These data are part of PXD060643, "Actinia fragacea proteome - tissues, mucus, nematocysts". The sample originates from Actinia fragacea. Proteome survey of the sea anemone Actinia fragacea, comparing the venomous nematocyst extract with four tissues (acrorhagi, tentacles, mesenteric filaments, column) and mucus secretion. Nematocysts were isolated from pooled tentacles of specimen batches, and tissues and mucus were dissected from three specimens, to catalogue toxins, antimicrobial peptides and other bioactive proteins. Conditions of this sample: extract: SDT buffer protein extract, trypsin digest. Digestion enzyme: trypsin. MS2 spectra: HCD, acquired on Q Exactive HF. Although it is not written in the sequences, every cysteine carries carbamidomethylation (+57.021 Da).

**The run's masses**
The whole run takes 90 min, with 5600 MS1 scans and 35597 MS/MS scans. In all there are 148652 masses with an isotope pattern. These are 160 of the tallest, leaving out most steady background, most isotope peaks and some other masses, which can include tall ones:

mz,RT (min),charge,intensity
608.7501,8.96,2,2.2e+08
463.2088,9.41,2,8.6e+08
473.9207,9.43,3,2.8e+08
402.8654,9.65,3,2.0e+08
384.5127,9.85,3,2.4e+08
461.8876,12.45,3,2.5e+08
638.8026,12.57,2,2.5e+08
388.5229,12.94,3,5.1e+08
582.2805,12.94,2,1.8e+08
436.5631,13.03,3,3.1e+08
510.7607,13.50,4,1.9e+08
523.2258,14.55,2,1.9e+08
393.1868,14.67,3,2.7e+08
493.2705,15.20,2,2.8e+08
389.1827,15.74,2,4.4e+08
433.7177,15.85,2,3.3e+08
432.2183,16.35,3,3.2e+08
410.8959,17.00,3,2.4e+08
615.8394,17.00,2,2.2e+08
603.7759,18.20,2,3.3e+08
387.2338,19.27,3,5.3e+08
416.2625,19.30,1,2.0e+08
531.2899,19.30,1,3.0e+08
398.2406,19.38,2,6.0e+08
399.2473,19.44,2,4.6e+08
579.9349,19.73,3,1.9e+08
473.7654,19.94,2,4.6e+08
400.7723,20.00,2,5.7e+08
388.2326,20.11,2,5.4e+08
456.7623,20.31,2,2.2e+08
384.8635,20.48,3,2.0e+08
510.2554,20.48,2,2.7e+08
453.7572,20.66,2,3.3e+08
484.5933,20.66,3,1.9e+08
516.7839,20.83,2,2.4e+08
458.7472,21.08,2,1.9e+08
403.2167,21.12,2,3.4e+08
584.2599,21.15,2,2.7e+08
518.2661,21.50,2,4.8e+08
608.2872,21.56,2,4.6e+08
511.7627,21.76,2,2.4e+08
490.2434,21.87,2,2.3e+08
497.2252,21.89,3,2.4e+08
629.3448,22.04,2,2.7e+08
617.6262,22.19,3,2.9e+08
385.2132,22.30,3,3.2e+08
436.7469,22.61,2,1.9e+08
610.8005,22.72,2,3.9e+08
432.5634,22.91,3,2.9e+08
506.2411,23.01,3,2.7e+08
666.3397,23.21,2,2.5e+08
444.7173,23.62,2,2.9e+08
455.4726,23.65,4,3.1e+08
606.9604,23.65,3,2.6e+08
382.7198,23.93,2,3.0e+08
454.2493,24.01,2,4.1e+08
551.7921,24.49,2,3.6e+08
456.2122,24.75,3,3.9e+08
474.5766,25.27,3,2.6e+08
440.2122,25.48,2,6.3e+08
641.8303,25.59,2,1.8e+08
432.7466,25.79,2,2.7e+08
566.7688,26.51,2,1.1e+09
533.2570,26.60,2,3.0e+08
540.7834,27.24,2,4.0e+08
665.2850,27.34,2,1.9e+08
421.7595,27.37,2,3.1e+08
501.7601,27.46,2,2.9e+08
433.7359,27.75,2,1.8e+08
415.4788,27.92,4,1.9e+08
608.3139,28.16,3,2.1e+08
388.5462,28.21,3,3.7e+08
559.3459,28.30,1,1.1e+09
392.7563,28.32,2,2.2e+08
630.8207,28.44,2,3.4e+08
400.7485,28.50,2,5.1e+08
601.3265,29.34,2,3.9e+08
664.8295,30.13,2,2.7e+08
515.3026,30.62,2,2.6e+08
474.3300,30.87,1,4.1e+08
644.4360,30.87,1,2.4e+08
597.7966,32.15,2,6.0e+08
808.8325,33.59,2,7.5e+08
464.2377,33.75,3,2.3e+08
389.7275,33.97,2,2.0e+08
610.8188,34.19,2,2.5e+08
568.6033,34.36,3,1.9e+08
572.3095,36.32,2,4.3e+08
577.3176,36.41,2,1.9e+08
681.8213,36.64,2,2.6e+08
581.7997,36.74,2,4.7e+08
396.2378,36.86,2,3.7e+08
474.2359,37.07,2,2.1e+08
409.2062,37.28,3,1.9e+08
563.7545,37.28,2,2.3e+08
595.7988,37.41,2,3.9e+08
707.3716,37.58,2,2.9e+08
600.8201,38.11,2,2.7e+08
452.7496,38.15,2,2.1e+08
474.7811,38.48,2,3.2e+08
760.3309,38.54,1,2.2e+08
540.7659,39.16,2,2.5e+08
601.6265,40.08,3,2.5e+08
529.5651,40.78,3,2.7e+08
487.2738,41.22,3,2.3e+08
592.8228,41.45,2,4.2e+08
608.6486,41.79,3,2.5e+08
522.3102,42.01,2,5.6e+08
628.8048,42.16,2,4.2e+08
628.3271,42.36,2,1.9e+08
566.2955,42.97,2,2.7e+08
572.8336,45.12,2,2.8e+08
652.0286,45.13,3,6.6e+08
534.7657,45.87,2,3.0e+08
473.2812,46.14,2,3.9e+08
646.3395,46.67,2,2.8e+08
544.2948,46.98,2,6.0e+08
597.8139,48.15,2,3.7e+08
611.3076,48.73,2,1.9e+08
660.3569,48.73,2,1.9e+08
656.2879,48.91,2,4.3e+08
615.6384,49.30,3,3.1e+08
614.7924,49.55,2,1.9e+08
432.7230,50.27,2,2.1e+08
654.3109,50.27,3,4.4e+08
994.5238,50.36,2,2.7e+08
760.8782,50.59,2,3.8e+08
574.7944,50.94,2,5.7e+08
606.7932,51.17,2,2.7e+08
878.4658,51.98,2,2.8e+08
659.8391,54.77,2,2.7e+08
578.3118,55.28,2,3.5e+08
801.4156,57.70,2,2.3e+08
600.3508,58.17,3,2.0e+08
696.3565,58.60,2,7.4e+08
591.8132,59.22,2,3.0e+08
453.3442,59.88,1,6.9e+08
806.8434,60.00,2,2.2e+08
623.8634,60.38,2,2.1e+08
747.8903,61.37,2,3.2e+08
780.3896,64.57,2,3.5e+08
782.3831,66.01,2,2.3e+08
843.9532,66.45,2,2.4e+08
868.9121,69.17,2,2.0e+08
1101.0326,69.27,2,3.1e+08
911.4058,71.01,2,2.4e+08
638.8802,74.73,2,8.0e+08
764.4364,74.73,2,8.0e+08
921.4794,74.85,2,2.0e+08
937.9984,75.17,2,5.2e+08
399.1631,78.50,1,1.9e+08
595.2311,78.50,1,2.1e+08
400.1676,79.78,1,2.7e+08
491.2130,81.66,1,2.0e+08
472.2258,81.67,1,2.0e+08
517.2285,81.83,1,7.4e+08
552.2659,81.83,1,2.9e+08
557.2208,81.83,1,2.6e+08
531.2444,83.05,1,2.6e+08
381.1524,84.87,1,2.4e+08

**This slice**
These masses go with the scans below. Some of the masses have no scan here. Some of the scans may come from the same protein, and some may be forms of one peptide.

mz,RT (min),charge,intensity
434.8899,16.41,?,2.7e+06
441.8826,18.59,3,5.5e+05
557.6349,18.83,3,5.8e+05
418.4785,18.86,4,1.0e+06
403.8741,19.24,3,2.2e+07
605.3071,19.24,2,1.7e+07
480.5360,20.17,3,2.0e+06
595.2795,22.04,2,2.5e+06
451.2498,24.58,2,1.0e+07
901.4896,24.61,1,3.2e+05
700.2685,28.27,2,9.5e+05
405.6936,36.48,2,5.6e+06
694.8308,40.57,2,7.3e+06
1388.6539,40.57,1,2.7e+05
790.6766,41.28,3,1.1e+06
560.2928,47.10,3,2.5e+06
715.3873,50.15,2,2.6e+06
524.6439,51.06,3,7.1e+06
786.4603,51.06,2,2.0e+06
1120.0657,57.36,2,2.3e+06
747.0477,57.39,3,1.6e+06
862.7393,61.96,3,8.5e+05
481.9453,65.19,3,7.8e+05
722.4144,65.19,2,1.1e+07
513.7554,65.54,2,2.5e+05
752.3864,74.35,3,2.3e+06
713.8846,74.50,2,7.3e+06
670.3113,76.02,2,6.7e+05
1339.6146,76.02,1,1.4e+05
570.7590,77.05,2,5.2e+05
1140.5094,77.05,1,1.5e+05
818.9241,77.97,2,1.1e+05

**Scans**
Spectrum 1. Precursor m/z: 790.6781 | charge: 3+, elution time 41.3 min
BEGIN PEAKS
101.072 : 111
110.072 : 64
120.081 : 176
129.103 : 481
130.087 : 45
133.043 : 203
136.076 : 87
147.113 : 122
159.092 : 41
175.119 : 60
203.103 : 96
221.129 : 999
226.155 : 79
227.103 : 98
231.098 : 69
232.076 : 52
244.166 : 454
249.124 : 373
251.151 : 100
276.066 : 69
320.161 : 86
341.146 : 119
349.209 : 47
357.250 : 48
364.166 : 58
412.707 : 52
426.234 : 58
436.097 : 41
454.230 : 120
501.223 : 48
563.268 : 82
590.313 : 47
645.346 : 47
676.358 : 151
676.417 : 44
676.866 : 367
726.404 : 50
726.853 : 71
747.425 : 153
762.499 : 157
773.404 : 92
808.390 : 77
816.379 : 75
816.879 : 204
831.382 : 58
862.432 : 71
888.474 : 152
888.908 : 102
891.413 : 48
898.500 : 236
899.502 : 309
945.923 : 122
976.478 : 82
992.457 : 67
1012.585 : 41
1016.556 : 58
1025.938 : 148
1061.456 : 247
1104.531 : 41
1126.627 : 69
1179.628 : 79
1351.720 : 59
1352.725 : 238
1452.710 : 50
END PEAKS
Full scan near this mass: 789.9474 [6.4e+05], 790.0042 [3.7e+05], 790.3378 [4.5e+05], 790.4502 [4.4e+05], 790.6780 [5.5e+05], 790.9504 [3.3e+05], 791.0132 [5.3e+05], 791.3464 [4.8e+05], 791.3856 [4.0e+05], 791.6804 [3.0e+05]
Fragment assignments: y1 +K 147.11, y2 +P 244.17, y3 +L 357.25, y5 +CQ 645.35, y9 1016.56, y10 +Y 1179.63, y10++ 590.31, y13 +GTD 1452.71, y14++ +Y 808.39, y16++ +DC 945.92, y17++ +C 1025.94, y18++ +A 1061.46, b2 +TF 249.12, b3 +A 320.16, y1-H2O 129.10, y1-NH3 130.09, y2-H2O 226.16, a2 221.13, internal AC 232.08, internal CD 276.07, internal CDC 436.10, imm Q 101.07, imm F 120.08, imm C(cam) 133.04, imm Y 136.08
Top hit: TFACDCYGTDYKGSVCQLPK (confidence 99%)
From: EGF and laminin G domain-containing protein-like (LOC116295432, A0A6P8HRT5, Actinia tenebrosa)

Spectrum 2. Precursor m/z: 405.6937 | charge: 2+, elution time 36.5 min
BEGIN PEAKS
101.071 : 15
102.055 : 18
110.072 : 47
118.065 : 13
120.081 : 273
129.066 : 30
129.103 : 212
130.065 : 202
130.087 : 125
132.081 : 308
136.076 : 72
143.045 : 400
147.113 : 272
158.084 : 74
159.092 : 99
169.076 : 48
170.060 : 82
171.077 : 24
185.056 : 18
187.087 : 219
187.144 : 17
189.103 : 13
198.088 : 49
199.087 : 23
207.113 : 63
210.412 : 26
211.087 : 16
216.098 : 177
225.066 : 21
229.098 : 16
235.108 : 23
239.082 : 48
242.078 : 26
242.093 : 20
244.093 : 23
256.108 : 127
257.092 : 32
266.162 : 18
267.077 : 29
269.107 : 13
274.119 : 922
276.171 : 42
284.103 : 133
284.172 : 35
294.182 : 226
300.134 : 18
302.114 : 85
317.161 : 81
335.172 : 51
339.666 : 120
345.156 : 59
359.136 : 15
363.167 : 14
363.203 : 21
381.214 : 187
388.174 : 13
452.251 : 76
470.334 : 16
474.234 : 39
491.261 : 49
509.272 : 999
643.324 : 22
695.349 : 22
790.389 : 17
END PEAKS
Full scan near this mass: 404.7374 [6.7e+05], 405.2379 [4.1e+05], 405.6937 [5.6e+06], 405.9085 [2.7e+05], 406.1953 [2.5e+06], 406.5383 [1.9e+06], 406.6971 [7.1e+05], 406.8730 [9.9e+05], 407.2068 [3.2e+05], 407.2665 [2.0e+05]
Fragment assignments: y1 +K 147.11, y2 +F 294.18, y3 +S 381.21, y4 +A 452.25, y5 +G 509.27, y6 +W 695.35, b2 +DW 302.11, b3 +G 359.14, y1-H2O 129.10, y1-NH3 130.09, y2-H2O 276.17, y3-H2O 363.20, y5-H2O 491.26, y6-NH3++ 339.67, b2-H2O 284.10, a2 274.12, internal GA-CO 101.07, internal GA 129.07, internal GAS-H2O 198.09, internal SF-CO 207.11, internal GAS 216.10, internal SF 235.11, internal GASF 363.17, imm F 120.08, imm W 159.09
Top hit: DWGASFK (confidence 99%)
From: EGF and laminin G domain-containing protein-like (LOC116295432, A0A6P8HRT5, Actinia tenebrosa)

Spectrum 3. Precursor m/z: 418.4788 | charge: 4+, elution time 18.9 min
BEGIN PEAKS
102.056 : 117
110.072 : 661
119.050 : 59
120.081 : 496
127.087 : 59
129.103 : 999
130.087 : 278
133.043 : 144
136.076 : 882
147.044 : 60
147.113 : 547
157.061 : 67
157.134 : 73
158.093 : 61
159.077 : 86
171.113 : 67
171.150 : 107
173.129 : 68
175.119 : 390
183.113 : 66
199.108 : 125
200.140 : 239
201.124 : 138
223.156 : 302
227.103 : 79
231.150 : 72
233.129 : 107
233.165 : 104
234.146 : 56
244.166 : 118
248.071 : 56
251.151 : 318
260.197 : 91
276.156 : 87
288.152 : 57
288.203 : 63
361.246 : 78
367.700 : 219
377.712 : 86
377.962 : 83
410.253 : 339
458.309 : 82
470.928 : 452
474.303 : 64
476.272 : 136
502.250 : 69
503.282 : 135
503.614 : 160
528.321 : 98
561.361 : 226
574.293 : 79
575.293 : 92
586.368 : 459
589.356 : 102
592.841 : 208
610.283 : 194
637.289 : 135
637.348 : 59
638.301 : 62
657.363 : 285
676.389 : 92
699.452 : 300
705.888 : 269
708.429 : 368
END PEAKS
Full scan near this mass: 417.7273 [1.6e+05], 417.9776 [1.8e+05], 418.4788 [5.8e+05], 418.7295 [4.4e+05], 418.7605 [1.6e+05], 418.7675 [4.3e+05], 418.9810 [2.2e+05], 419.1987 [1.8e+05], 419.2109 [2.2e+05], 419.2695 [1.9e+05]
Fragment assignments: y1 +R 175.12, y2 +I 288.20, y4 +SV 474.30, y9++ 528.32, y10++ +E 592.84, y11++ +E 657.36, y12++ +P 705.89, y12+++ 470.93, y13+++ +P 503.28, y13++++ 377.71, y1-NH3 158.09, a2 233.13, imm E 102.06, imm Y 136.08, y13++++ isotope 377.96, y13+++ isotope 503.61
Top hit: YPPEEARKPESVIR (confidence 98%)
From: EGF and laminin G domain-containing protein-like (LOC116295432, A0A6P8HRT5, Actinia tenebrosa)

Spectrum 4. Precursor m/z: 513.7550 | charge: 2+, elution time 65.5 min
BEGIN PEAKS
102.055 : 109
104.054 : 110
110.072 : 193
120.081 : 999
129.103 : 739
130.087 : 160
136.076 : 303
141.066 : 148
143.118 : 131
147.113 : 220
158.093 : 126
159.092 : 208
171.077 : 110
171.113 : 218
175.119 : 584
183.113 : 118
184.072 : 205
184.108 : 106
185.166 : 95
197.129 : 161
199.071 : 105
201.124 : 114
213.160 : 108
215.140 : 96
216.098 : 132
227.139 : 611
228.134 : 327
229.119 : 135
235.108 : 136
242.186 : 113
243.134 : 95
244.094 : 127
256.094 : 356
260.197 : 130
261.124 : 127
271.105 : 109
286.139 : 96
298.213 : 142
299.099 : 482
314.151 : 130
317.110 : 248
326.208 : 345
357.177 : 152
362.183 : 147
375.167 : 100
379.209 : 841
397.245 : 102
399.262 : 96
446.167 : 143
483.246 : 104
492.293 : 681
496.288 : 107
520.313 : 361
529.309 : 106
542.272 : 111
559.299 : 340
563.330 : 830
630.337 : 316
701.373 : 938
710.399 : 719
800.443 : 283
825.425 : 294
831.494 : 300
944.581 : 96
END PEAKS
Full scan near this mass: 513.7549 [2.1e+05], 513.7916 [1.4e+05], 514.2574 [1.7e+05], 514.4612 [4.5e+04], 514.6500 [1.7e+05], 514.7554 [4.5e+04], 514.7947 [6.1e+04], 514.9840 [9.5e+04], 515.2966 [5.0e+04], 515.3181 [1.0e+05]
Fragment assignments: y1 +R 175.12, y3 +GF 379.21, y4 +I 492.29, y5 +A 563.33, y6 +F 710.40, y7 +D 825.43, b3 +[+43.0058]-GTD 317.11, y1-NH3 158.09, y3-NH3 362.18, b2-H2O 184.07, b3-H2O 299.10, b4-H2O 446.17, imm F 120.08
Top hit: [+43.0058]-GTDFAIGFR (confidence 90%)
From: EGF and laminin G domain-containing protein-like (LOC116295432, A0A6P8HRT5, Actinia tenebrosa)

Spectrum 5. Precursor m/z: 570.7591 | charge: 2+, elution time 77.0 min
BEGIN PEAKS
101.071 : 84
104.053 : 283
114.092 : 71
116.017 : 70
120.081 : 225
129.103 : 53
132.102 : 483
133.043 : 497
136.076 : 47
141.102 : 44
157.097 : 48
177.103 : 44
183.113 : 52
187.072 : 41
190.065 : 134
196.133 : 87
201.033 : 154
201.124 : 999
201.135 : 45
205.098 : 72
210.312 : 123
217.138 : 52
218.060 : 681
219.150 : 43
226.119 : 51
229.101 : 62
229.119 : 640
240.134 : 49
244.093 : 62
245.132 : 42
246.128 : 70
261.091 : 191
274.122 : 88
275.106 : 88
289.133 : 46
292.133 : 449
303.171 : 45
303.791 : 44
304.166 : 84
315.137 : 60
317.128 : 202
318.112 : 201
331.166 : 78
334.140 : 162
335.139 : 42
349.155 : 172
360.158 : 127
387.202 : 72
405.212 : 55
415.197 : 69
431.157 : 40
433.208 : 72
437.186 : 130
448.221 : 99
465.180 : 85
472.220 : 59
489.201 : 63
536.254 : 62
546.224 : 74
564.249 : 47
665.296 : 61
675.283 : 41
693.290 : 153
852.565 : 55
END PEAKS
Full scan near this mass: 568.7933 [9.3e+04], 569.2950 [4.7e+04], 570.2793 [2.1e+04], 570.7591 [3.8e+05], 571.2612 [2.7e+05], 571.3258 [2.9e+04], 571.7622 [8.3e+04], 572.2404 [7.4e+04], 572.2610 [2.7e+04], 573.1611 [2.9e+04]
Fragment assignments: y1 +I 132.10, y2 +C 292.13, y3 +G 349.16, y4 +V 448.22, b2 +DL 229.12, b3 +M 360.16, b4 +E 489.20, b5 +G 546.22, b6 +F 693.29, y1-H2O 114.09, y2-H2O 274.12, b6-H2O 675.28, a2 201.12, a6 665.30, internal VG-CO 129.10, internal VG 157.10, internal GF-CO 177.10, internal EG 187.07, internal GC-CO 190.07, internal GF 205.10, internal LM-CO 217.14, internal GC 218.06, internal LM 245.13, internal ME 261.09, internal GFV 304.17, internal VGC 317.13, internal MEG 318.11, internal EGF 334.14, internal EGFV 433.21, internal MEGF 465.18, imm M 104.05, imm F 120.08, imm C(cam) 133.04
Top hit: DLMEGFVGCI (confidence 99%)
From: EGF and laminin G domain-containing protein-like (LOC116295432, A0A6P8HRT5, Actinia tenebrosa)

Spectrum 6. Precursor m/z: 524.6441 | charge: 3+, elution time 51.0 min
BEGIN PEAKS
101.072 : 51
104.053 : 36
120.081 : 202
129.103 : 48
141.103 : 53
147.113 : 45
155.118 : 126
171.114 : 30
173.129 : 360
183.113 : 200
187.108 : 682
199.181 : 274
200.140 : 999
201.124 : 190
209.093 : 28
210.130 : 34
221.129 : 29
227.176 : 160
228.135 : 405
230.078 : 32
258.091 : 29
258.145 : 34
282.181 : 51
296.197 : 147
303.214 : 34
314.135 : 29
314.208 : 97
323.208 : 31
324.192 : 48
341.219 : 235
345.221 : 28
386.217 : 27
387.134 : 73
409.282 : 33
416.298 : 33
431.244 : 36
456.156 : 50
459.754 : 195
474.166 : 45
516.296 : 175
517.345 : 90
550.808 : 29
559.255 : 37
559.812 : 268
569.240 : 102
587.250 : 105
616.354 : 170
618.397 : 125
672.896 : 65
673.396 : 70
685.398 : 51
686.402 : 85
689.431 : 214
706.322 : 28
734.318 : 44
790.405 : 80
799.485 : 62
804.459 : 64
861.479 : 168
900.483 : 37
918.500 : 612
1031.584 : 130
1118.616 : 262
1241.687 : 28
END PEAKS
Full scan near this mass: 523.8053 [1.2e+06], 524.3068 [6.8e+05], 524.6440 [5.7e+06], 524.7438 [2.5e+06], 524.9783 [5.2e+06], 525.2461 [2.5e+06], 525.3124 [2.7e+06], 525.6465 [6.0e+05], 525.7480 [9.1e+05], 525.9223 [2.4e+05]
Fragment assignments: y1 +K 147.11, y2 +R 303.21, y3 +L 416.30, y4 +T 517.35, y5 +T 618.40, y6 +A 689.43, y6++ 345.22, y7 +D 804.46, y8 +G 861.48, y8++ 431.24, y9 +G 918.50, y9++ 459.75, y10 +L 1031.58, y10++ 516.30, y11 +S 1118.62, y11++ 559.81, y12++ +L 616.35, y13++ +L 672.90, b2 +NL 228.14, b3 +L 341.22, y1-H2O 129.10, y9-H2O 900.48, y11-H2O++ 550.81, b3-H2O 323.21, b3-NH3 324.19, a2 200.14, internal LG 171.11, internal LS-CO 173.13, internal LS-H2O 183.11, internal LL-CO 199.18, internal LS 201.12, internal LL 227.18, internal GGD 230.08, internal SLG 258.15, internal LLS-H2O 296.20, internal LLS 314.21, y13++ isotope 673.40
Top hit: NLLLSLGGDATTLRK (confidence 99%)
From: EGF and laminin G domain-containing protein-like (LOC116295432, A0A6P8HRT5, Actinia tenebrosa)

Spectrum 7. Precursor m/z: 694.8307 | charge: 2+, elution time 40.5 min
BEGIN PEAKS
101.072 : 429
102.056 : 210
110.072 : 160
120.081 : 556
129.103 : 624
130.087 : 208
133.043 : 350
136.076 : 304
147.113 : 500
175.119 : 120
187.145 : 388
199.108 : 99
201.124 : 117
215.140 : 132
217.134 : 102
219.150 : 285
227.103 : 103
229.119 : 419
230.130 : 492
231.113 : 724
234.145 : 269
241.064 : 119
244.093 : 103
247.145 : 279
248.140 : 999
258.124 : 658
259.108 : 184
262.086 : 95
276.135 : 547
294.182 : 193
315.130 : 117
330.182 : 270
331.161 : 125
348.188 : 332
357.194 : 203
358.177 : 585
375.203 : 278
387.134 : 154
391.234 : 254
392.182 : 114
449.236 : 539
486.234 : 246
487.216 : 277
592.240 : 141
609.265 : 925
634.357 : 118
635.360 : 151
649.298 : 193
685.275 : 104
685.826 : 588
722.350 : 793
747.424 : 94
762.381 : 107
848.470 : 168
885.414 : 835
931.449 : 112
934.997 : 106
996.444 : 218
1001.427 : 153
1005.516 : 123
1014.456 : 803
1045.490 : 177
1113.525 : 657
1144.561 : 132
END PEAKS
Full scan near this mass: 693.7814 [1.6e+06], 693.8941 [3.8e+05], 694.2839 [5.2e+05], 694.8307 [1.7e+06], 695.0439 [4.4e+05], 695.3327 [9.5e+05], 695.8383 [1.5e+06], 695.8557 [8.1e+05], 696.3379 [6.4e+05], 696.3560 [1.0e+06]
Fragment assignments: y1 +K 147.11, y2 +S 234.15, y3 +N 348.19, y4 +T 449.24, y5 +C 609.27, y6 +L 722.35, y7 +Y 885.41, y8 +E 1014.46, y9 +V 1113.53, b2 +QF 276.14, b3 +V 375.20, y1-H2O 129.10, y1-NH3 130.09, y3-NH3 331.16, y5-NH3 592.24, y8-H2O 996.44, b2-H2O 258.12, b2-NH3 259.11, b3-H2O 357.19, b3-NH3 358.18, b4-H2O 486.23, b4-NH3 487.22, b5-H2O 649.30, b6-H2O 762.38, a1 101.07, a2 248.14, precursor-H2O++ 685.83, internal VE-CO 201.12, internal FV-CO 219.15, internal VE 229.12, internal FV 247.15, internal CT 262.09, internal VEY 392.18, imm E 102.06, imm F 120.08, imm C(cam) 133.04, imm Y 136.08
Top hit: QFVEYLCTNSK (confidence 99%)
From: EGF and laminin G domain-containing protein-like (LOC116295432, A0A6P8HRT5, Actinia tenebrosa)

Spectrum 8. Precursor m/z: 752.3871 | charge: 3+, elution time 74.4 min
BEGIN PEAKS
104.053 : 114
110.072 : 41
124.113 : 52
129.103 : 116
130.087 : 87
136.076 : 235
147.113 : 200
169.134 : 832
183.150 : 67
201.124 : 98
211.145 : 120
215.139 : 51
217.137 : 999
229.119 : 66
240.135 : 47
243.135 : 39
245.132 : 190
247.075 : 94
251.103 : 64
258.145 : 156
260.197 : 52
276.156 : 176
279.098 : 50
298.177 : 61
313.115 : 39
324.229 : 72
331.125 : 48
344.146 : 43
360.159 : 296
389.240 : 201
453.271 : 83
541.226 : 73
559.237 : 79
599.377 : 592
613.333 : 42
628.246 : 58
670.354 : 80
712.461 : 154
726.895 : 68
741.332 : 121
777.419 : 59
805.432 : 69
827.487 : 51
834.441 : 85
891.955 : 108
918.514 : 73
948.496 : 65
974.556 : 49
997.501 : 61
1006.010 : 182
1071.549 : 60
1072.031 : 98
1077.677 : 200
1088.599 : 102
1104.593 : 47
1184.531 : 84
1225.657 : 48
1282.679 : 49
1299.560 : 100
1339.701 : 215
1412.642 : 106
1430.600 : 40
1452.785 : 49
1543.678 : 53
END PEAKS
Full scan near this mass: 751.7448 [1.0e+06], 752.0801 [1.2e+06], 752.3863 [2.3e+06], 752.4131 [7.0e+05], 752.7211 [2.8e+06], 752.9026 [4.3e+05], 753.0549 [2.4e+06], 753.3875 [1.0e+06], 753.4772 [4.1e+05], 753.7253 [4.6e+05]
Fragment assignments: y1 +K 147.11, y2 +E 276.16, y3 +L 389.24, y5 +PL 599.38, y6 +I 712.46, y7 +D 827.49, y8 +F 974.56, y9 +N 1088.60, y10 +H 1225.66, y10++ 613.33, y11 +G 1282.68, y12 +G 1339.70, y12++ 670.35, y13 +I 1452.79, y13++ 726.90, y14++ +T 777.42, y15++ +N 834.44, y16++ +D 891.96, y17++ +L 948.50, y18++ +D 1006.01, b2 +IM 245.13, b3 +D 360.16, b14 1543.68, y1-H2O 129.10, y1-NH3 130.09, y2-H2O 258.15, y18-NH3++ 997.50, a2 217.14, internal IP-CO 183.15, internal DL-CO 201.12, internal IP 211.15, internal TI 215.14, internal DL 229.12, internal LE 243.14, internal MD 247.08, internal DNT-H2O 313.12, internal IPL 324.23, internal DNT 331.13, internal DLD 344.15, internal PLLE 453.27, imm M 104.05, imm H 110.07
Top hit: IMDLDNTIGGHNFDIPLLEK (confidence 99%)
From: Uncharacterized protein LOC116296688 (LOC116296688, A0A6P8HZ90, Actinia tenebrosa)

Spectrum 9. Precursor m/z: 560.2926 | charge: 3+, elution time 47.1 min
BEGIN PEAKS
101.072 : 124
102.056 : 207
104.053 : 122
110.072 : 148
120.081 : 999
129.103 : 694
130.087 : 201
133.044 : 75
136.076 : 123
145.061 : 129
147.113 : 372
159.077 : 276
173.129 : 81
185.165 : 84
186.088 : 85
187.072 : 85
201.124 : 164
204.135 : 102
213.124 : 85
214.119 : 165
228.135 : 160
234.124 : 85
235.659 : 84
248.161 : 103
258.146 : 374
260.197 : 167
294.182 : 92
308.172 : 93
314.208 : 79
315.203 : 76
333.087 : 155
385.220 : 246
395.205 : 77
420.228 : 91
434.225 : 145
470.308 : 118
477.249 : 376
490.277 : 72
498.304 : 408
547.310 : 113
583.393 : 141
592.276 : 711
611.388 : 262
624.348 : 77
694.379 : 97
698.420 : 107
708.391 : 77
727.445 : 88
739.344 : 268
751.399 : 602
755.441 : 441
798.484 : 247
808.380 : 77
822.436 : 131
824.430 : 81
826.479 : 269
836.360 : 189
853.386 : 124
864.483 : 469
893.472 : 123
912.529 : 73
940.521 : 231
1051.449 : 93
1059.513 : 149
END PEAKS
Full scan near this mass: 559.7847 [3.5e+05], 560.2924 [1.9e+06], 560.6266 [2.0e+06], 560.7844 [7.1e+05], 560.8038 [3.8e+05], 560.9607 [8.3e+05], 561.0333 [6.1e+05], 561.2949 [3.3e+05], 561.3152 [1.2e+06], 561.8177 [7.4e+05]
Fragment assignments: y1 +K 147.11, y2 +L 260.20, y3 +C 420.23, y4 +G 477.25, y5 +N[+0.9840] 592.28, y6 +F 739.34, y7 +N 853.39, b3 +LRD 385.22, b4 +I 498.30, b5 +I 611.39, b6 +S 698.42, b7 +G 755.44, b8 +A 826.48, b9 +N 940.52, y1-H2O 129.10, y1-NH3 130.09, y7-NH3 836.36, y10-NH3 1051.45, a4 470.31, a5 583.39, a7 727.45, a8 798.48, a9 912.53, internal SG 145.06, internal IS-CO 173.13, internal AN 186.09, internal IS 201.12, internal ISG 258.15, internal IIS 314.21, internal N[+0.9840]GC 333.09, imm F 120.08, imm C(cam) 133.04
Top hit: LRDIISGANFN[+0.9840]GCLK (confidence 99%)
From: EGF and laminin G domain-containing protein-like (LOC116295432, A0A6P8HRT5, Actinia tenebrosa)

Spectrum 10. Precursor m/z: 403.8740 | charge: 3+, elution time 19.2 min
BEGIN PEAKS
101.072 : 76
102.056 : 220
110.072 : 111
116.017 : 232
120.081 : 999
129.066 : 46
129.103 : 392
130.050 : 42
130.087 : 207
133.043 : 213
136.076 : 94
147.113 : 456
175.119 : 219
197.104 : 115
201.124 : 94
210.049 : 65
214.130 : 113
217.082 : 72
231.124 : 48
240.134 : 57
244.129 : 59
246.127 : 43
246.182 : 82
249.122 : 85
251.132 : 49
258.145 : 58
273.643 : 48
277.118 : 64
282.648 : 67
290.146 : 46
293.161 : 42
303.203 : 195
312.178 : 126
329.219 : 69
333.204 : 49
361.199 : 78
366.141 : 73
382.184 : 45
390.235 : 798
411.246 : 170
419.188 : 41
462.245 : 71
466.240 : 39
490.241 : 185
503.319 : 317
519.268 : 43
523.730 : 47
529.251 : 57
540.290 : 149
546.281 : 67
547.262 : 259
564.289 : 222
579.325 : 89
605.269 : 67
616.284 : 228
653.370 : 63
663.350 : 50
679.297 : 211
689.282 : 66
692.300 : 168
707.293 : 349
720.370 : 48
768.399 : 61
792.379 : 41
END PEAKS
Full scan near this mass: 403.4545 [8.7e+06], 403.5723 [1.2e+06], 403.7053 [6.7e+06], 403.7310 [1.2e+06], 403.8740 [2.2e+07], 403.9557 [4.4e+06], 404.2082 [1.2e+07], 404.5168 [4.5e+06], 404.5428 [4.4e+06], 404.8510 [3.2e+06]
Fragment assignments: y1 +K 147.11, y2 +V 246.18, y3 +G 303.20, y4 +S 390.24, y5 +I 503.32, y6 +C 663.35, y7 +G 720.37, b2 +GR 214.13, b3 +F 361.20, b4 +E 490.24, b5 +G 547.26, b6 +C 707.29, y1-H2O 129.10, y1-NH3 130.09, b2-NH3 197.10, b5-H2O 529.25, b6-H2O 689.28, a3 333.20, a4 462.25, a5 519.27, a6 679.30, internal IS 201.12, internal ISG-H2O 240.13, internal SGV 244.13, internal FE-CO 249.12, internal ISG 258.15, internal FE 277.12, imm E 102.06, imm F 120.08, imm C(cam) 133.04
Top hit: GRFEGCISGVK (confidence 99%)
From: EGF and laminin G domain-containing protein-like (LOC116295432, A0A6P8HRT5, Actinia tenebrosa)
Likely co-fragmented peptide: KHEAFETDLEVHR, charge 4, m/z 403.45; its peaks: y1 175.12, y2 312.18, y3 411.25, b4 466.24, y4 540.29, y5 653.37, y6 768.40

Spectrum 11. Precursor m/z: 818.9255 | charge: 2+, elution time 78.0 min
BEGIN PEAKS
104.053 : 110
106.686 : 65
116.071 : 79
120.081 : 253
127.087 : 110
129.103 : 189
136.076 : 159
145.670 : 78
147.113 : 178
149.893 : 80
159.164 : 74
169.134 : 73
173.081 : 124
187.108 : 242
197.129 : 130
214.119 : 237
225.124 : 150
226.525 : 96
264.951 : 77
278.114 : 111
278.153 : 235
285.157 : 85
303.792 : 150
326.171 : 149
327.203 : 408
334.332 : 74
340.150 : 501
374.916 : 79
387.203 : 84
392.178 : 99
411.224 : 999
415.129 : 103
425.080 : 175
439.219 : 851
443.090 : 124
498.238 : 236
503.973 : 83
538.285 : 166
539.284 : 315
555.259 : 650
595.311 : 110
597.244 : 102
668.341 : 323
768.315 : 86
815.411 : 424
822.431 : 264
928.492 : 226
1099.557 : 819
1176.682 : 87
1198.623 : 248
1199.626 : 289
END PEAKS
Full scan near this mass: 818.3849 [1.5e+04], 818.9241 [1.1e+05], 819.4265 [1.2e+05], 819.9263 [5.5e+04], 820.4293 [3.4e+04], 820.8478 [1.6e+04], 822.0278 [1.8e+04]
Fragment assignments: y1 +K 147.11, y2 +M 278.15, y4 +GY 498.24, y5 +G 555.26, y6 +I 668.34, y7 +F 815.41, y8 +L 928.49, y10 +GN 1099.56, y11 +V 1198.62, b2 +[-17.0265]-QL 225.12, b3 +D 340.15, b4 +V 439.22, b5 +V 538.29, b6 +G 595.31, b8 +NL 822.43, y1-H2O 129.10, a2 197.13, a4 411.22, internal GGY 278.11, internal GNL 285.16, imm M 104.05, imm F 120.08, imm Y 136.08, y11 isotope 1199.63
Top hit: [-17.0265]-QLDVVGNLFIGGYMK (confidence 99%)
From: EGF and laminin G domain-containing protein-like (LOC116295432, A0A6P8HRT5, Actinia tenebrosa)

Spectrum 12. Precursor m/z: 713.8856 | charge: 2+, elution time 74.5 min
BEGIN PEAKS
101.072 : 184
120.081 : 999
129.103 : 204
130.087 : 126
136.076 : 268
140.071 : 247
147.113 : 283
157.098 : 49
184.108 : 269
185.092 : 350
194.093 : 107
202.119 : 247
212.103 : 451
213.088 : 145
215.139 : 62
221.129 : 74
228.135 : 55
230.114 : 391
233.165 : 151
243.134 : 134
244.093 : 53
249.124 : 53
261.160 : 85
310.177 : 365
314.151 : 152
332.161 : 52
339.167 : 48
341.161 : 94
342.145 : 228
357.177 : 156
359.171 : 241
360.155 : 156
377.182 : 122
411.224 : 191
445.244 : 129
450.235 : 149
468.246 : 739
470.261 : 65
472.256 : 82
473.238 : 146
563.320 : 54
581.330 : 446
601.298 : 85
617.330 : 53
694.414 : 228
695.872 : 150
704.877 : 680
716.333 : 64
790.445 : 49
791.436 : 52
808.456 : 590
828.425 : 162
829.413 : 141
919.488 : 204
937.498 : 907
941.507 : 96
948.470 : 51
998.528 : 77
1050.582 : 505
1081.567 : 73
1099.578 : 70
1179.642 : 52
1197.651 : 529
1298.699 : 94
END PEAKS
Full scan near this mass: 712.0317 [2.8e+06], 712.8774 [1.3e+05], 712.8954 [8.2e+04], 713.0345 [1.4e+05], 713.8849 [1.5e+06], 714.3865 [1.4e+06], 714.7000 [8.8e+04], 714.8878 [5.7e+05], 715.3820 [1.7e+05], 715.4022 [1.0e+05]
Fragment assignments: y1 +K 147.11, y2 +Y 310.18, y3 +T 411.22, y4 +G 468.25, y5 +L 581.33, y6 +L 694.41, y7 +N 808.46, y8 +E 937.50, y9 +L 1050.58, y10 +F 1197.65, y11 +T 1298.70, b2 +QT 230.11, b3 +F 377.18, y1-H2O 129.10, y1-NH3 130.09, y4-H2O 450.24, y5-H2O 563.32, y7-H2O 790.45, y7-NH3 791.44, y8-H2O 919.49, y10-H2O 1179.64, b2-H2O 212.10, b2-NH3 213.09, b3-H2O 359.17, b3-NH3 360.16, b4-H2O 472.26, b4-NH3 473.24, b5-H2O 601.30, b7-H2O 828.43, b7-NH3 829.41, b8-H2O 941.51, b9-H2O 998.53, b10-H2O 1099.58, a1 101.07, a2 202.12, precursor-H2O++ 704.88, internal LE-CO 215.14, internal TF-CO 221.13, internal NL 228.14, internal FL-CO 233.17, internal LE 243.13, internal EN 244.09, internal TF 249.12, internal FL 261.16, internal LEN-H2O 339.17, internal LEN 357.18, internal LENL 470.26, imm F 120.08, imm Y 136.08
Top hit: QTFLENLLGTYK (confidence 99%)
From: a variant or close relative of Uncharacterized protein LOC116296688 (LOC116296688, A0A6P8HZ90, Actinia tenebrosa)

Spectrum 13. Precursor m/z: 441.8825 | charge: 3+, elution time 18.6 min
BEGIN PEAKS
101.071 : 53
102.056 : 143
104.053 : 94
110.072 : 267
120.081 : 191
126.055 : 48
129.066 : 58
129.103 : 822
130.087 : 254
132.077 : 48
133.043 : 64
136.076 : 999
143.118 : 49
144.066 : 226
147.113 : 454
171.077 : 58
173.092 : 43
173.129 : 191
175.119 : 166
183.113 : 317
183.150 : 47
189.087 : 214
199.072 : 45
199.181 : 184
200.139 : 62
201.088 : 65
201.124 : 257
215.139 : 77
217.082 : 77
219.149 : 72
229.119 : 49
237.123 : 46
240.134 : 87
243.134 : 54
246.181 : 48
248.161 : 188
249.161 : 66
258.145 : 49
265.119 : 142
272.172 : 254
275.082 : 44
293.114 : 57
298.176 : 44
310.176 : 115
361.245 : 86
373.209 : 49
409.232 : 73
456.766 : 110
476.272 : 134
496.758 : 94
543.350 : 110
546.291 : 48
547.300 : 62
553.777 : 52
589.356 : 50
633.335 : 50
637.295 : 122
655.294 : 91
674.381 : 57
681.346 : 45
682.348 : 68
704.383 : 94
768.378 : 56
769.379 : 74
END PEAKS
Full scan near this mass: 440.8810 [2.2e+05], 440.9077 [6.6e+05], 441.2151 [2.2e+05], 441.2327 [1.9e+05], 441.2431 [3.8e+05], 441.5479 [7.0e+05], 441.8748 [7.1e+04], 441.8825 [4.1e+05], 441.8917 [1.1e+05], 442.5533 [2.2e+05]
Fragment assignments: y1 +K 147.11, y2 +T 248.16, y3 +L 361.25, y4 +D 476.27, y5 +I 589.36, y6 +D 704.38, y8++ +CK 496.76, y9++ +N 553.78, b2 +DT 217.08, y1-H2O 129.10, y1-NH3 130.09, b2-H2O 199.07, a2 189.09, imm C(cam) 133.04
Top hit: DTNCKDIDLTK isolated at M+1 (confidence 99%)
From: Uncharacterized protein LOC116296688 (LOC116296688, A0A6P8HZ90, Actinia tenebrosa)

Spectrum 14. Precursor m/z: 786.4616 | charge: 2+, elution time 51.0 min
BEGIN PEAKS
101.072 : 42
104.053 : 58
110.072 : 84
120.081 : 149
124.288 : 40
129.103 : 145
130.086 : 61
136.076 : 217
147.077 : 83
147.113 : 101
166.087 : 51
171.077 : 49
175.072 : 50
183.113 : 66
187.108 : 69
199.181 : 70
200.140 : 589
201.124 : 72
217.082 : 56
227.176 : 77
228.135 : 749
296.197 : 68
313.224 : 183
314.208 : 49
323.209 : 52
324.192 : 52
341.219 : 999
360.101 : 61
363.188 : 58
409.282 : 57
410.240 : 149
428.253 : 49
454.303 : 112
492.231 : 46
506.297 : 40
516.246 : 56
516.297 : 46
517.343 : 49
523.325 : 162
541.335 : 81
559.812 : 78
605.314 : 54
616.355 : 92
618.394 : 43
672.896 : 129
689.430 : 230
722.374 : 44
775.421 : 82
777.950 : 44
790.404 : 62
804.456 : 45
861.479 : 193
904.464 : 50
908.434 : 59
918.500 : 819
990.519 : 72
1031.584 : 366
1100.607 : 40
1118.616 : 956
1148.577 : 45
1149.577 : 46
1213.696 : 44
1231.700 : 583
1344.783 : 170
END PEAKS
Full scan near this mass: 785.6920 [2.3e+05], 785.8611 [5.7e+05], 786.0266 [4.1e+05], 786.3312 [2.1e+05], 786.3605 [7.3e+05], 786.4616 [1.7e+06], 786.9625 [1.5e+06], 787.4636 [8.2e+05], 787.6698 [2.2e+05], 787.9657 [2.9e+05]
The same neutral mass as scan 6, at another charge and at about the same time. Shared peaks include that scan's y8, y9, y10, y10++, y11, y11++, y12++ and y13++.
Fragment assignments: y1 +K 147.11, y4 +TLR 517.34, y5 +T 618.39, y6 +A 689.43, y7 +D 804.46, y8 +G 861.48, y9 +G 918.50, y10 +L 1031.58, y10++ 516.30, y11 +S 1118.62, y11++ 559.81, y12 +L 1231.70, y12++ 616.36, y13 +L 1344.78, y13++ 672.90, b2 +NL 228.14, b3 +L 341.22, b4 +L 454.30, b5 +S 541.34, y1-H2O 129.10, y1-NH3 130.09, y11-H2O 1100.61, y12-H2O 1213.70, b3-H2O 323.21, b3-NH3 324.19, b5-H2O 523.33, a2 200.14, a3 313.22, precursor-NH3++ 777.95, internal LS-H2O 183.11, internal LL-CO 199.18, internal LS 201.12, internal LL 227.18, internal LLS-H2O 296.20, internal LLS 314.21
Top hit: NLLLSLGGDATTLRK (confidence 99%)
From: EGF and laminin G domain-containing protein-like (LOC116295432, A0A6P8HRT5, Actinia tenebrosa)

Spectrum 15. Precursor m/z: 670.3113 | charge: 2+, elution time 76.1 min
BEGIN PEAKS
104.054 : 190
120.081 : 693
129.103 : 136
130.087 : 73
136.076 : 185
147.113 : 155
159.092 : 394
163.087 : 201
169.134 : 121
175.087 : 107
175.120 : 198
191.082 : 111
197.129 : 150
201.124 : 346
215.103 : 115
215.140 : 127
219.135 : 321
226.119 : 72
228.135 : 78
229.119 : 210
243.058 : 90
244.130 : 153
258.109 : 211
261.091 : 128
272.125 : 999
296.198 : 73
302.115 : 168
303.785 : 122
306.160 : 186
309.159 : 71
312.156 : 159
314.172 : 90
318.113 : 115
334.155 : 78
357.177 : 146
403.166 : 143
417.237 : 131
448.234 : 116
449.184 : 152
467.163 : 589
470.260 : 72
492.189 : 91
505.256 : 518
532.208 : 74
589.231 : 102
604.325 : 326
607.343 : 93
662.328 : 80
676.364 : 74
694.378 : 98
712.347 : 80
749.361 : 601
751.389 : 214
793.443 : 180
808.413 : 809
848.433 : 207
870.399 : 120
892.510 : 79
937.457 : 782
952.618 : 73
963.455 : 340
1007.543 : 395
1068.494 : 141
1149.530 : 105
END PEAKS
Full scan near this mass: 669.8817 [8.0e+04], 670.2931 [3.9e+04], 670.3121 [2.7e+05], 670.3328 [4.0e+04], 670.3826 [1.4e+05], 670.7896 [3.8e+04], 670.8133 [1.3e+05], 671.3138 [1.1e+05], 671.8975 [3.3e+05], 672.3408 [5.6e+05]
Fragment assignments: y1 +R 175.12, y3 +CI 448.23, y4 +G 505.26, y5 +V 604.33, y6 +F 751.39, y7 +G 808.41, y8 +E 937.46, y9 +M 1068.49, b2 +[+43.0058]-DL 272.13, b3 +M 403.17, b4 +E 532.21, b5 +G 589.23, a2 244.13, internal ME 261.09, internal MEG 318.11, imm M 104.05, imm F 120.08
Top hit: [+43.0058]-DLMEGFVGCIR (confidence 85%)
From: EGF and laminin G domain-containing protein-like (LOC116295432, A0A6P8HRT5, Actinia tenebrosa)

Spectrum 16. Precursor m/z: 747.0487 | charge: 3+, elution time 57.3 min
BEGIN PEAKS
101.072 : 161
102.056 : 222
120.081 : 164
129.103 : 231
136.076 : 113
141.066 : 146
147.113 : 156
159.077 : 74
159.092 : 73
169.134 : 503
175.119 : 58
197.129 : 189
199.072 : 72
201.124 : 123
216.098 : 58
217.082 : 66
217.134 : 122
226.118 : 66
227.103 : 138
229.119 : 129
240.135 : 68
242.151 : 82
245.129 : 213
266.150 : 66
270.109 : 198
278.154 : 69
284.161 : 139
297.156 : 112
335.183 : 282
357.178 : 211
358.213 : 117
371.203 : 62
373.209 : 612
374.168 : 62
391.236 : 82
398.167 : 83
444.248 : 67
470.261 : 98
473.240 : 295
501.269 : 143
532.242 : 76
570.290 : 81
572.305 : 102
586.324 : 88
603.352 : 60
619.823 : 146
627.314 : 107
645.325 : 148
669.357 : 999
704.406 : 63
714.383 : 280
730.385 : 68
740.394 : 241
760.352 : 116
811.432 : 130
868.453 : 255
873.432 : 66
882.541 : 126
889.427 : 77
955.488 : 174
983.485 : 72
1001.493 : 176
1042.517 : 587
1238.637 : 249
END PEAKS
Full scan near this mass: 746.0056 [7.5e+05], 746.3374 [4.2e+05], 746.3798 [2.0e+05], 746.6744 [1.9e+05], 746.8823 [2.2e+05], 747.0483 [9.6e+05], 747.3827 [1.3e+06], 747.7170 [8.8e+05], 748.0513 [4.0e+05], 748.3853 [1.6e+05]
Fragment assignments: y1 +K 147.11, y3 +PE 373.21, y4 +A 444.25, y5 +G 501.27, y6 +A 572.31, y7 +P 669.36, y7++ 335.18, y8 +A 740.39, y9 +A 811.43, y10 +G 868.45, b2 +AS 159.08, b5 +EPF 532.24, b6 +I 645.33, b7 +D 760.35, b8 +L 873.43, b9 +Q 1001.49, y1-H2O 129.10, b2-H2O 141.07, b3-H2O 270.11, b6-H2O 627.31, b9-H2O 983.49, internal SE-H2O 199.07, internal IS 201.12, internal SAG 216.10, internal SE 217.08, internal PF-CO 217.13, internal QP 226.12, internal EP 227.10, internal ID 229.12, internal AAP 240.14, internal LQ 242.15, internal PF 245.13, internal GAAP 297.16, internal DLQ 357.18, internal PFI 358.21, internal EPF 374.17, internal IDLQ 470.26, internal PFID 473.24, internal PFIDL 586.32, internal PFIDLQ 714.38, imm Q 101.07, imm E 102.06, imm F 120.08
Top hit: ASEPFIDLQPISAGAAPAGAPEK isolated at M+2 (confidence 85%)
From: EGF and laminin G domain-containing protein-like (LOC116295432, A0A6P8HRT5, Actinia tenebrosa)

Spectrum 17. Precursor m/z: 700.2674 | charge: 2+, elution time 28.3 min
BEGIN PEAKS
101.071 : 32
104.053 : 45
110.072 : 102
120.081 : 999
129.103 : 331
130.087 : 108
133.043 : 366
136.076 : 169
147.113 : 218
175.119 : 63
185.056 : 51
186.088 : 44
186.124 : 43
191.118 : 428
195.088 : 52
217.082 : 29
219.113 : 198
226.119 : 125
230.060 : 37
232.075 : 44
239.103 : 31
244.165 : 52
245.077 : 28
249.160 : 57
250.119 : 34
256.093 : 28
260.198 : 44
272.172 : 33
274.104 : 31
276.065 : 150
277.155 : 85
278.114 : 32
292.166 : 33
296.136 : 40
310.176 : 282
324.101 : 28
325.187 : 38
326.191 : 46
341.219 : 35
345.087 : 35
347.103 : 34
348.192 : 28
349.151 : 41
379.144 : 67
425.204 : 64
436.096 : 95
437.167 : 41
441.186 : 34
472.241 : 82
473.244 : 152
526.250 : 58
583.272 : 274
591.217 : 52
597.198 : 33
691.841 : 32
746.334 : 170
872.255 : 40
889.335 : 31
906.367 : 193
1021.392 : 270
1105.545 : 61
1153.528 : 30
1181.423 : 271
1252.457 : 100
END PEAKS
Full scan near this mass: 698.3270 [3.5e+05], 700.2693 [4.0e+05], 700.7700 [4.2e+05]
Fragment assignments: y1 +K 147.11, y2 +Y 310.18, y3 +D 425.20, y4 +T 526.25, y5 +G 583.27, y6 +Y 746.33, y7 +C 906.37, y8 +D 1021.39, y9 +C 1181.42, y9++ 591.22, y10 +A 1252.46, b2 +FA 219.11, b3 +C 379.14, y1-H2O 129.10, y1-NH3 130.09, y2-H2O 292.17, y7-NH3 889.34, a2 191.12, internal TD 217.08, internal AC 232.08, internal GTD-H2O 256.09, internal GTD 274.10, internal CD 276.07, internal CY 324.10, internal ACD 347.10, internal CDC 436.10, internal YGTD 437.17, imm F 120.08, imm C(cam) 133.04, imm Y 136.08
Top hit: FACDCYGTDYK (confidence 99%)
From: EGF and laminin G domain-containing protein-like (LOC116295432, A0A6P8HRT5, Actinia tenebrosa)

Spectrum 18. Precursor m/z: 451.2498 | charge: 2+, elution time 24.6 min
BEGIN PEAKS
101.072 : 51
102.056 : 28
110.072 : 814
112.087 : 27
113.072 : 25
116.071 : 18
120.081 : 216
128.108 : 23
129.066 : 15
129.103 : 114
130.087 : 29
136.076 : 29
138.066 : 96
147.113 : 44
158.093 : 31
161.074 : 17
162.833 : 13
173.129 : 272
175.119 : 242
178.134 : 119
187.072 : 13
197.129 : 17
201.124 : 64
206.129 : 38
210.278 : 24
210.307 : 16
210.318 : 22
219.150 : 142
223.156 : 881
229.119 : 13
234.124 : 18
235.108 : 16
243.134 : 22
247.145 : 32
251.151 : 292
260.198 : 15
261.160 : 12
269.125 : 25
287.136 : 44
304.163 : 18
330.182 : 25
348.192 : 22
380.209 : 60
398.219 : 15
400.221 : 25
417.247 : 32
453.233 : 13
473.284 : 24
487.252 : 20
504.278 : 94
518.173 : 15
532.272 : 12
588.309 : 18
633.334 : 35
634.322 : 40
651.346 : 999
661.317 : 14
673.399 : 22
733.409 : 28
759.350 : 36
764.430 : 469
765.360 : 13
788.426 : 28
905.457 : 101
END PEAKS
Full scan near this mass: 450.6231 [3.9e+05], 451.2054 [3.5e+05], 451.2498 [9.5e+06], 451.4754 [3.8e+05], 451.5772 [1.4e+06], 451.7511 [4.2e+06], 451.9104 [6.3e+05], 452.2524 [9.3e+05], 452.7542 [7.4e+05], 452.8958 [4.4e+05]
Fragment assignments: y1 +R 175.12, y2 +E 304.16, y3 +L 417.25, y4 +S 504.28, y5 +F 651.35, y6 +I 764.43, b2 +HI 251.15, b3 +F 398.22, y1-NH3 158.09, y2-NH3 287.14, y3-NH3 400.22, y4-NH3 487.25, y5-H2O 633.33, y5-NH3 634.32, b3-H2O 380.21, b4-H2O++ 234.12, a2 223.16, internal SL-CO 173.13, internal SL 201.12, internal FS 235.11, internal LE 243.13, internal IF 261.16, internal IFS-H2O 330.18, internal IFS 348.19, imm E 102.06, imm H 110.07, imm R-NH3 112.09, imm F 120.08
Top hit: HIFSLER (confidence 99%)
From: EGF and laminin G domain-containing protein-like (LOC116295432, A0A6P8HRT5, Actinia tenebrosa)

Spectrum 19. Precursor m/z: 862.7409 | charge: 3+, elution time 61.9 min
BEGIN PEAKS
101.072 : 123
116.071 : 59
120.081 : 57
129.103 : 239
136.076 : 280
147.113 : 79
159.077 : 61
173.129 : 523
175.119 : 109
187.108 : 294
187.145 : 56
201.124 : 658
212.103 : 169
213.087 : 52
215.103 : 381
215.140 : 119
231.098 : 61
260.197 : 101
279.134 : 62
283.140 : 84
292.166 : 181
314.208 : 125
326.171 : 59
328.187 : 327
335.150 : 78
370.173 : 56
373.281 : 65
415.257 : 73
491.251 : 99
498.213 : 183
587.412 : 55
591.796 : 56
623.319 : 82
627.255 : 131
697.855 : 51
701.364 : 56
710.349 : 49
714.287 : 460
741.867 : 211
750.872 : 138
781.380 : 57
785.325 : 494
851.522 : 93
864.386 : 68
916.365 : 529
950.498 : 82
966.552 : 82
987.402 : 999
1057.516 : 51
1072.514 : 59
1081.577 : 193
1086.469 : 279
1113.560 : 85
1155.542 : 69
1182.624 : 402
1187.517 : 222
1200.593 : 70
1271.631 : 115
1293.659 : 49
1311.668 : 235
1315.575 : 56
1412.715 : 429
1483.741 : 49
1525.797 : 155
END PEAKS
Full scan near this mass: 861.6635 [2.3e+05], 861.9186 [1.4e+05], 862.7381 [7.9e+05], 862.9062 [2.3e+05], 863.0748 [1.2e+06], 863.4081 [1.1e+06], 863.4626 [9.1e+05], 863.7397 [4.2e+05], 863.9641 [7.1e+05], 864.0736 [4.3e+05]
Fragment assignments: y1 +R 175.12, y2 +C 335.15, y3 +Y 498.21, y4 +E 627.26, y5 +S 714.29, y6 +A 785.33, y7 +M 916.37, y8 +A 987.40, y9 +V 1086.47, y10 +T 1187.52, y11 +Q 1315.58, b2 +DV 215.10, b3 +I 328.19, b4 +Y 491.25, b8 950.50, b9 +Y 1113.56, b10 +S 1200.59, b11 +A 1271.63, b13++ +QT 750.87, b10-H2O++ 591.80, b13-H2O++ 741.87, a2 187.11, internal SA 159.08, internal TV-CO 173.13, internal TV 201.12, internal YK 292.17, imm Q 101.07, imm F 120.08, imm Y 136.08
Top hit: DVIYKPSFYSAQTVAMASEYCR (confidence 99%)
From: EGF and laminin G domain-containing protein-like (LOC116295432, A0A6P8HRT5, Actinia tenebrosa)

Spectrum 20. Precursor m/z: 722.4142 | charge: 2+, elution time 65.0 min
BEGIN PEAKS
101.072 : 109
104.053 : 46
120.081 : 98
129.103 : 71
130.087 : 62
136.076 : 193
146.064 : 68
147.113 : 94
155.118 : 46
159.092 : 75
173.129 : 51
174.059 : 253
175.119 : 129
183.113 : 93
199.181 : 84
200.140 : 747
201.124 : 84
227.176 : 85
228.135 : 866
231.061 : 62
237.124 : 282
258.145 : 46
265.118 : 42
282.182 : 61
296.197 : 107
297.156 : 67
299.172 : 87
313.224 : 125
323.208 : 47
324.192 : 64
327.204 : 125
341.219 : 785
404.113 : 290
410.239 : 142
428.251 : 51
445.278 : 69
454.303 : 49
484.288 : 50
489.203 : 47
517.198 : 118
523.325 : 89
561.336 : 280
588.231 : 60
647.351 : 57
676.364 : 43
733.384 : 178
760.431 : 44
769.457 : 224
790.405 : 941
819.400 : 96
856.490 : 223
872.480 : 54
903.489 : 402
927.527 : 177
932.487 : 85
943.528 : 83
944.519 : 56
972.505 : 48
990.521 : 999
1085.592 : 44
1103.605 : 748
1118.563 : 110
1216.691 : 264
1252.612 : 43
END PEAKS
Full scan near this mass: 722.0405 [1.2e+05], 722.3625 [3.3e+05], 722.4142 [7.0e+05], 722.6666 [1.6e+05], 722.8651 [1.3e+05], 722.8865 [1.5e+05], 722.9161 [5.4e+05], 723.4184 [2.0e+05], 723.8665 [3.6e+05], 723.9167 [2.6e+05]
Compared with scan 14, this peptide measures about 128.09 Da lighter. Shared peaks include scan 14's b2, b3 and b4. Shifted by that mass: that scan's y6 to 561.34 (y5 here), y7 to 676.36 (y6 here), y8 to 733.38 (y7 here), y9 to 790.41 (y8 here), y10 to 903.49 (y9 here).
Fragment assignments: y1 +R 175.12, y5 561.34, y6 +D 676.36, y7 +G 733.38, y8 +G 790.41, y9 +L 903.49, y10 +S 990.52, y11 +L 1103.61, y12 +L 1216.69, b2 +NL 228.14, b3 +L 341.22, b4 +L 454.30, y10-H2O 972.51, y11-H2O 1085.59, b3-H2O 323.21, b3-NH3 324.19, b5-H2O 523.33, a2 200.14, a3 313.22, internal LS-CO 173.13, internal LS-H2O 183.11, internal LL-CO 199.18, internal LS 201.12, internal LL 227.18, internal SLG 258.15
Top hit: NLLLSLGGDATTLR (confidence 99%)
From: EGF and laminin G domain-containing protein-like (LOC116295432, A0A6P8HRT5, Actinia tenebrosa)

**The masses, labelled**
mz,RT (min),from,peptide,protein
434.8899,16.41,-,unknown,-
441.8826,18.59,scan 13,DTNCKDIDLTK isolated at M+1,Uncharacterized protein LOC116296688 (A0A6P8HZ90)
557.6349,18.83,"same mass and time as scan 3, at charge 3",YPPEEARKPESVIR,EGF and laminin G domain-containing protein-like (A0A6P8HRT5)
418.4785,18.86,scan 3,YPPEEARKPESVIR,EGF and laminin G domain-containing protein-like (A0A6P8HRT5)
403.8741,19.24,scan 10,GRFEGCISGVK,EGF and laminin G domain-containing protein-like (A0A6P8HRT5)
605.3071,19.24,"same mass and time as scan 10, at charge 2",GRFEGCISGVK,EGF and laminin G domain-containing protein-like (A0A6P8HRT5)
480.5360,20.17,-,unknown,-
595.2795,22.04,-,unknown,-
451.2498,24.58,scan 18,HIFSLER,EGF and laminin G domain-containing protein-like (A0A6P8HRT5)
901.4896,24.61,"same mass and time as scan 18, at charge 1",HIFSLER,EGF and laminin G domain-containing protein-like (A0A6P8HRT5)
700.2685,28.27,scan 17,FACDCYGTDYK,EGF and laminin G domain-containing protein-like (A0A6P8HRT5)
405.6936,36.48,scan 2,DWGASFK,EGF and laminin G domain-containing protein-like (A0A6P8HRT5)
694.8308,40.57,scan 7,QFVEYLCTNSK,EGF and laminin G domain-containing protein-like (A0A6P8HRT5)
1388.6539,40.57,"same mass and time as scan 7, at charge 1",QFVEYLCTNSK,EGF and laminin G domain-containing protein-like (A0A6P8HRT5)
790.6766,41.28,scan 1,TFACDCYGTDYKGSVCQLPK,EGF and laminin G domain-containing protein-like (A0A6P8HRT5)
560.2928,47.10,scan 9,LRDIISGANFN[+0.9840]GCLK,EGF and laminin G domain-containing protein-like (A0A6P8HRT5)
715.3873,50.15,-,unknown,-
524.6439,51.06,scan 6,NLLLSLGGDATTLRK,EGF and laminin G domain-containing protein-like (A0A6P8HRT5)
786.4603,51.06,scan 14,NLLLSLGGDATTLRK,EGF and laminin G domain-containing protein-like (A0A6P8HRT5)
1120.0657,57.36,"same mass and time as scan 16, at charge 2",ASEPFIDLQPISAGAAPAGAPEK isolated at M+2,EGF and laminin G domain-containing protein-like (A0A6P8HRT5)
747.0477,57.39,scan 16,ASEPFIDLQPISAGAAPAGAPEK isolated at M+2,EGF and laminin G domain-containing protein-like (A0A6P8HRT5)
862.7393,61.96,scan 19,DVIYKPSFYSAQTVAMASEYCR,EGF and laminin G domain-containing protein-like (A0A6P8HRT5)
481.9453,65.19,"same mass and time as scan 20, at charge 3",NLLLSLGGDATTLR,EGF and laminin G domain-containing protein-like (A0A6P8HRT5)
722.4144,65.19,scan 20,NLLLSLGGDATTLR,EGF and laminin G domain-containing protein-like (A0A6P8HRT5)
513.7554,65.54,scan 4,[+43.0058]-GTDFAIGFR,EGF and laminin G domain-containing protein-like (A0A6P8HRT5)
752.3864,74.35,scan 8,IMDLDNTIGGHNFDIPLLEK,Uncharacterized protein LOC116296688 (A0A6P8HZ90)
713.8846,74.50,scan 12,QTFLENLLGTYK,a variant or close relative of Uncharacterized protein LOC116296688 (A0A6P8HZ90)
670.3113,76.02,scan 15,[+43.0058]-DLMEGFVGCIR,EGF and laminin G domain-containing protein-like (A0A6P8HRT5)
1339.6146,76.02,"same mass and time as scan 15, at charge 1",[+43.0058]-DLMEGFVGCIR,EGF and laminin G domain-containing protein-like (A0A6P8HRT5)
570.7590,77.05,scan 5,DLMEGFVGCI,EGF and laminin G domain-containing protein-like (A0A6P8HRT5)
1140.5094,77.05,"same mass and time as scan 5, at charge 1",DLMEGFVGCI,EGF and laminin G domain-containing protein-like (A0A6P8HRT5)
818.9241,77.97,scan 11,[-17.0265]-QLDVVGNLFIGGYMK,EGF and laminin G domain-containing protein-like (A0A6P8HRT5)

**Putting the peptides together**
- Scans 1, 2, 3, 4, 5, 6, 7, 9, 10, 11, 14, 15, 16, 17, 18, 19 and 20: 16 peptides of EGF and laminin G domain-containing protein-like (LOC116295432, A0A6P8HRT5, Actinia tenebrosa). These scans cover residues 167-181, 189-203, 400-419, 488-534, 765-790, 855-861, 880-888, 948-954, 994-1004 and 1130-1152 of its 1158 residues.
- Scans 8, 12 and 13: 3 peptides of Uncharacterized protein LOC116296688 (LOC116296688, A0A6P8HZ90, Actinia tenebrosa) or of its close relatives.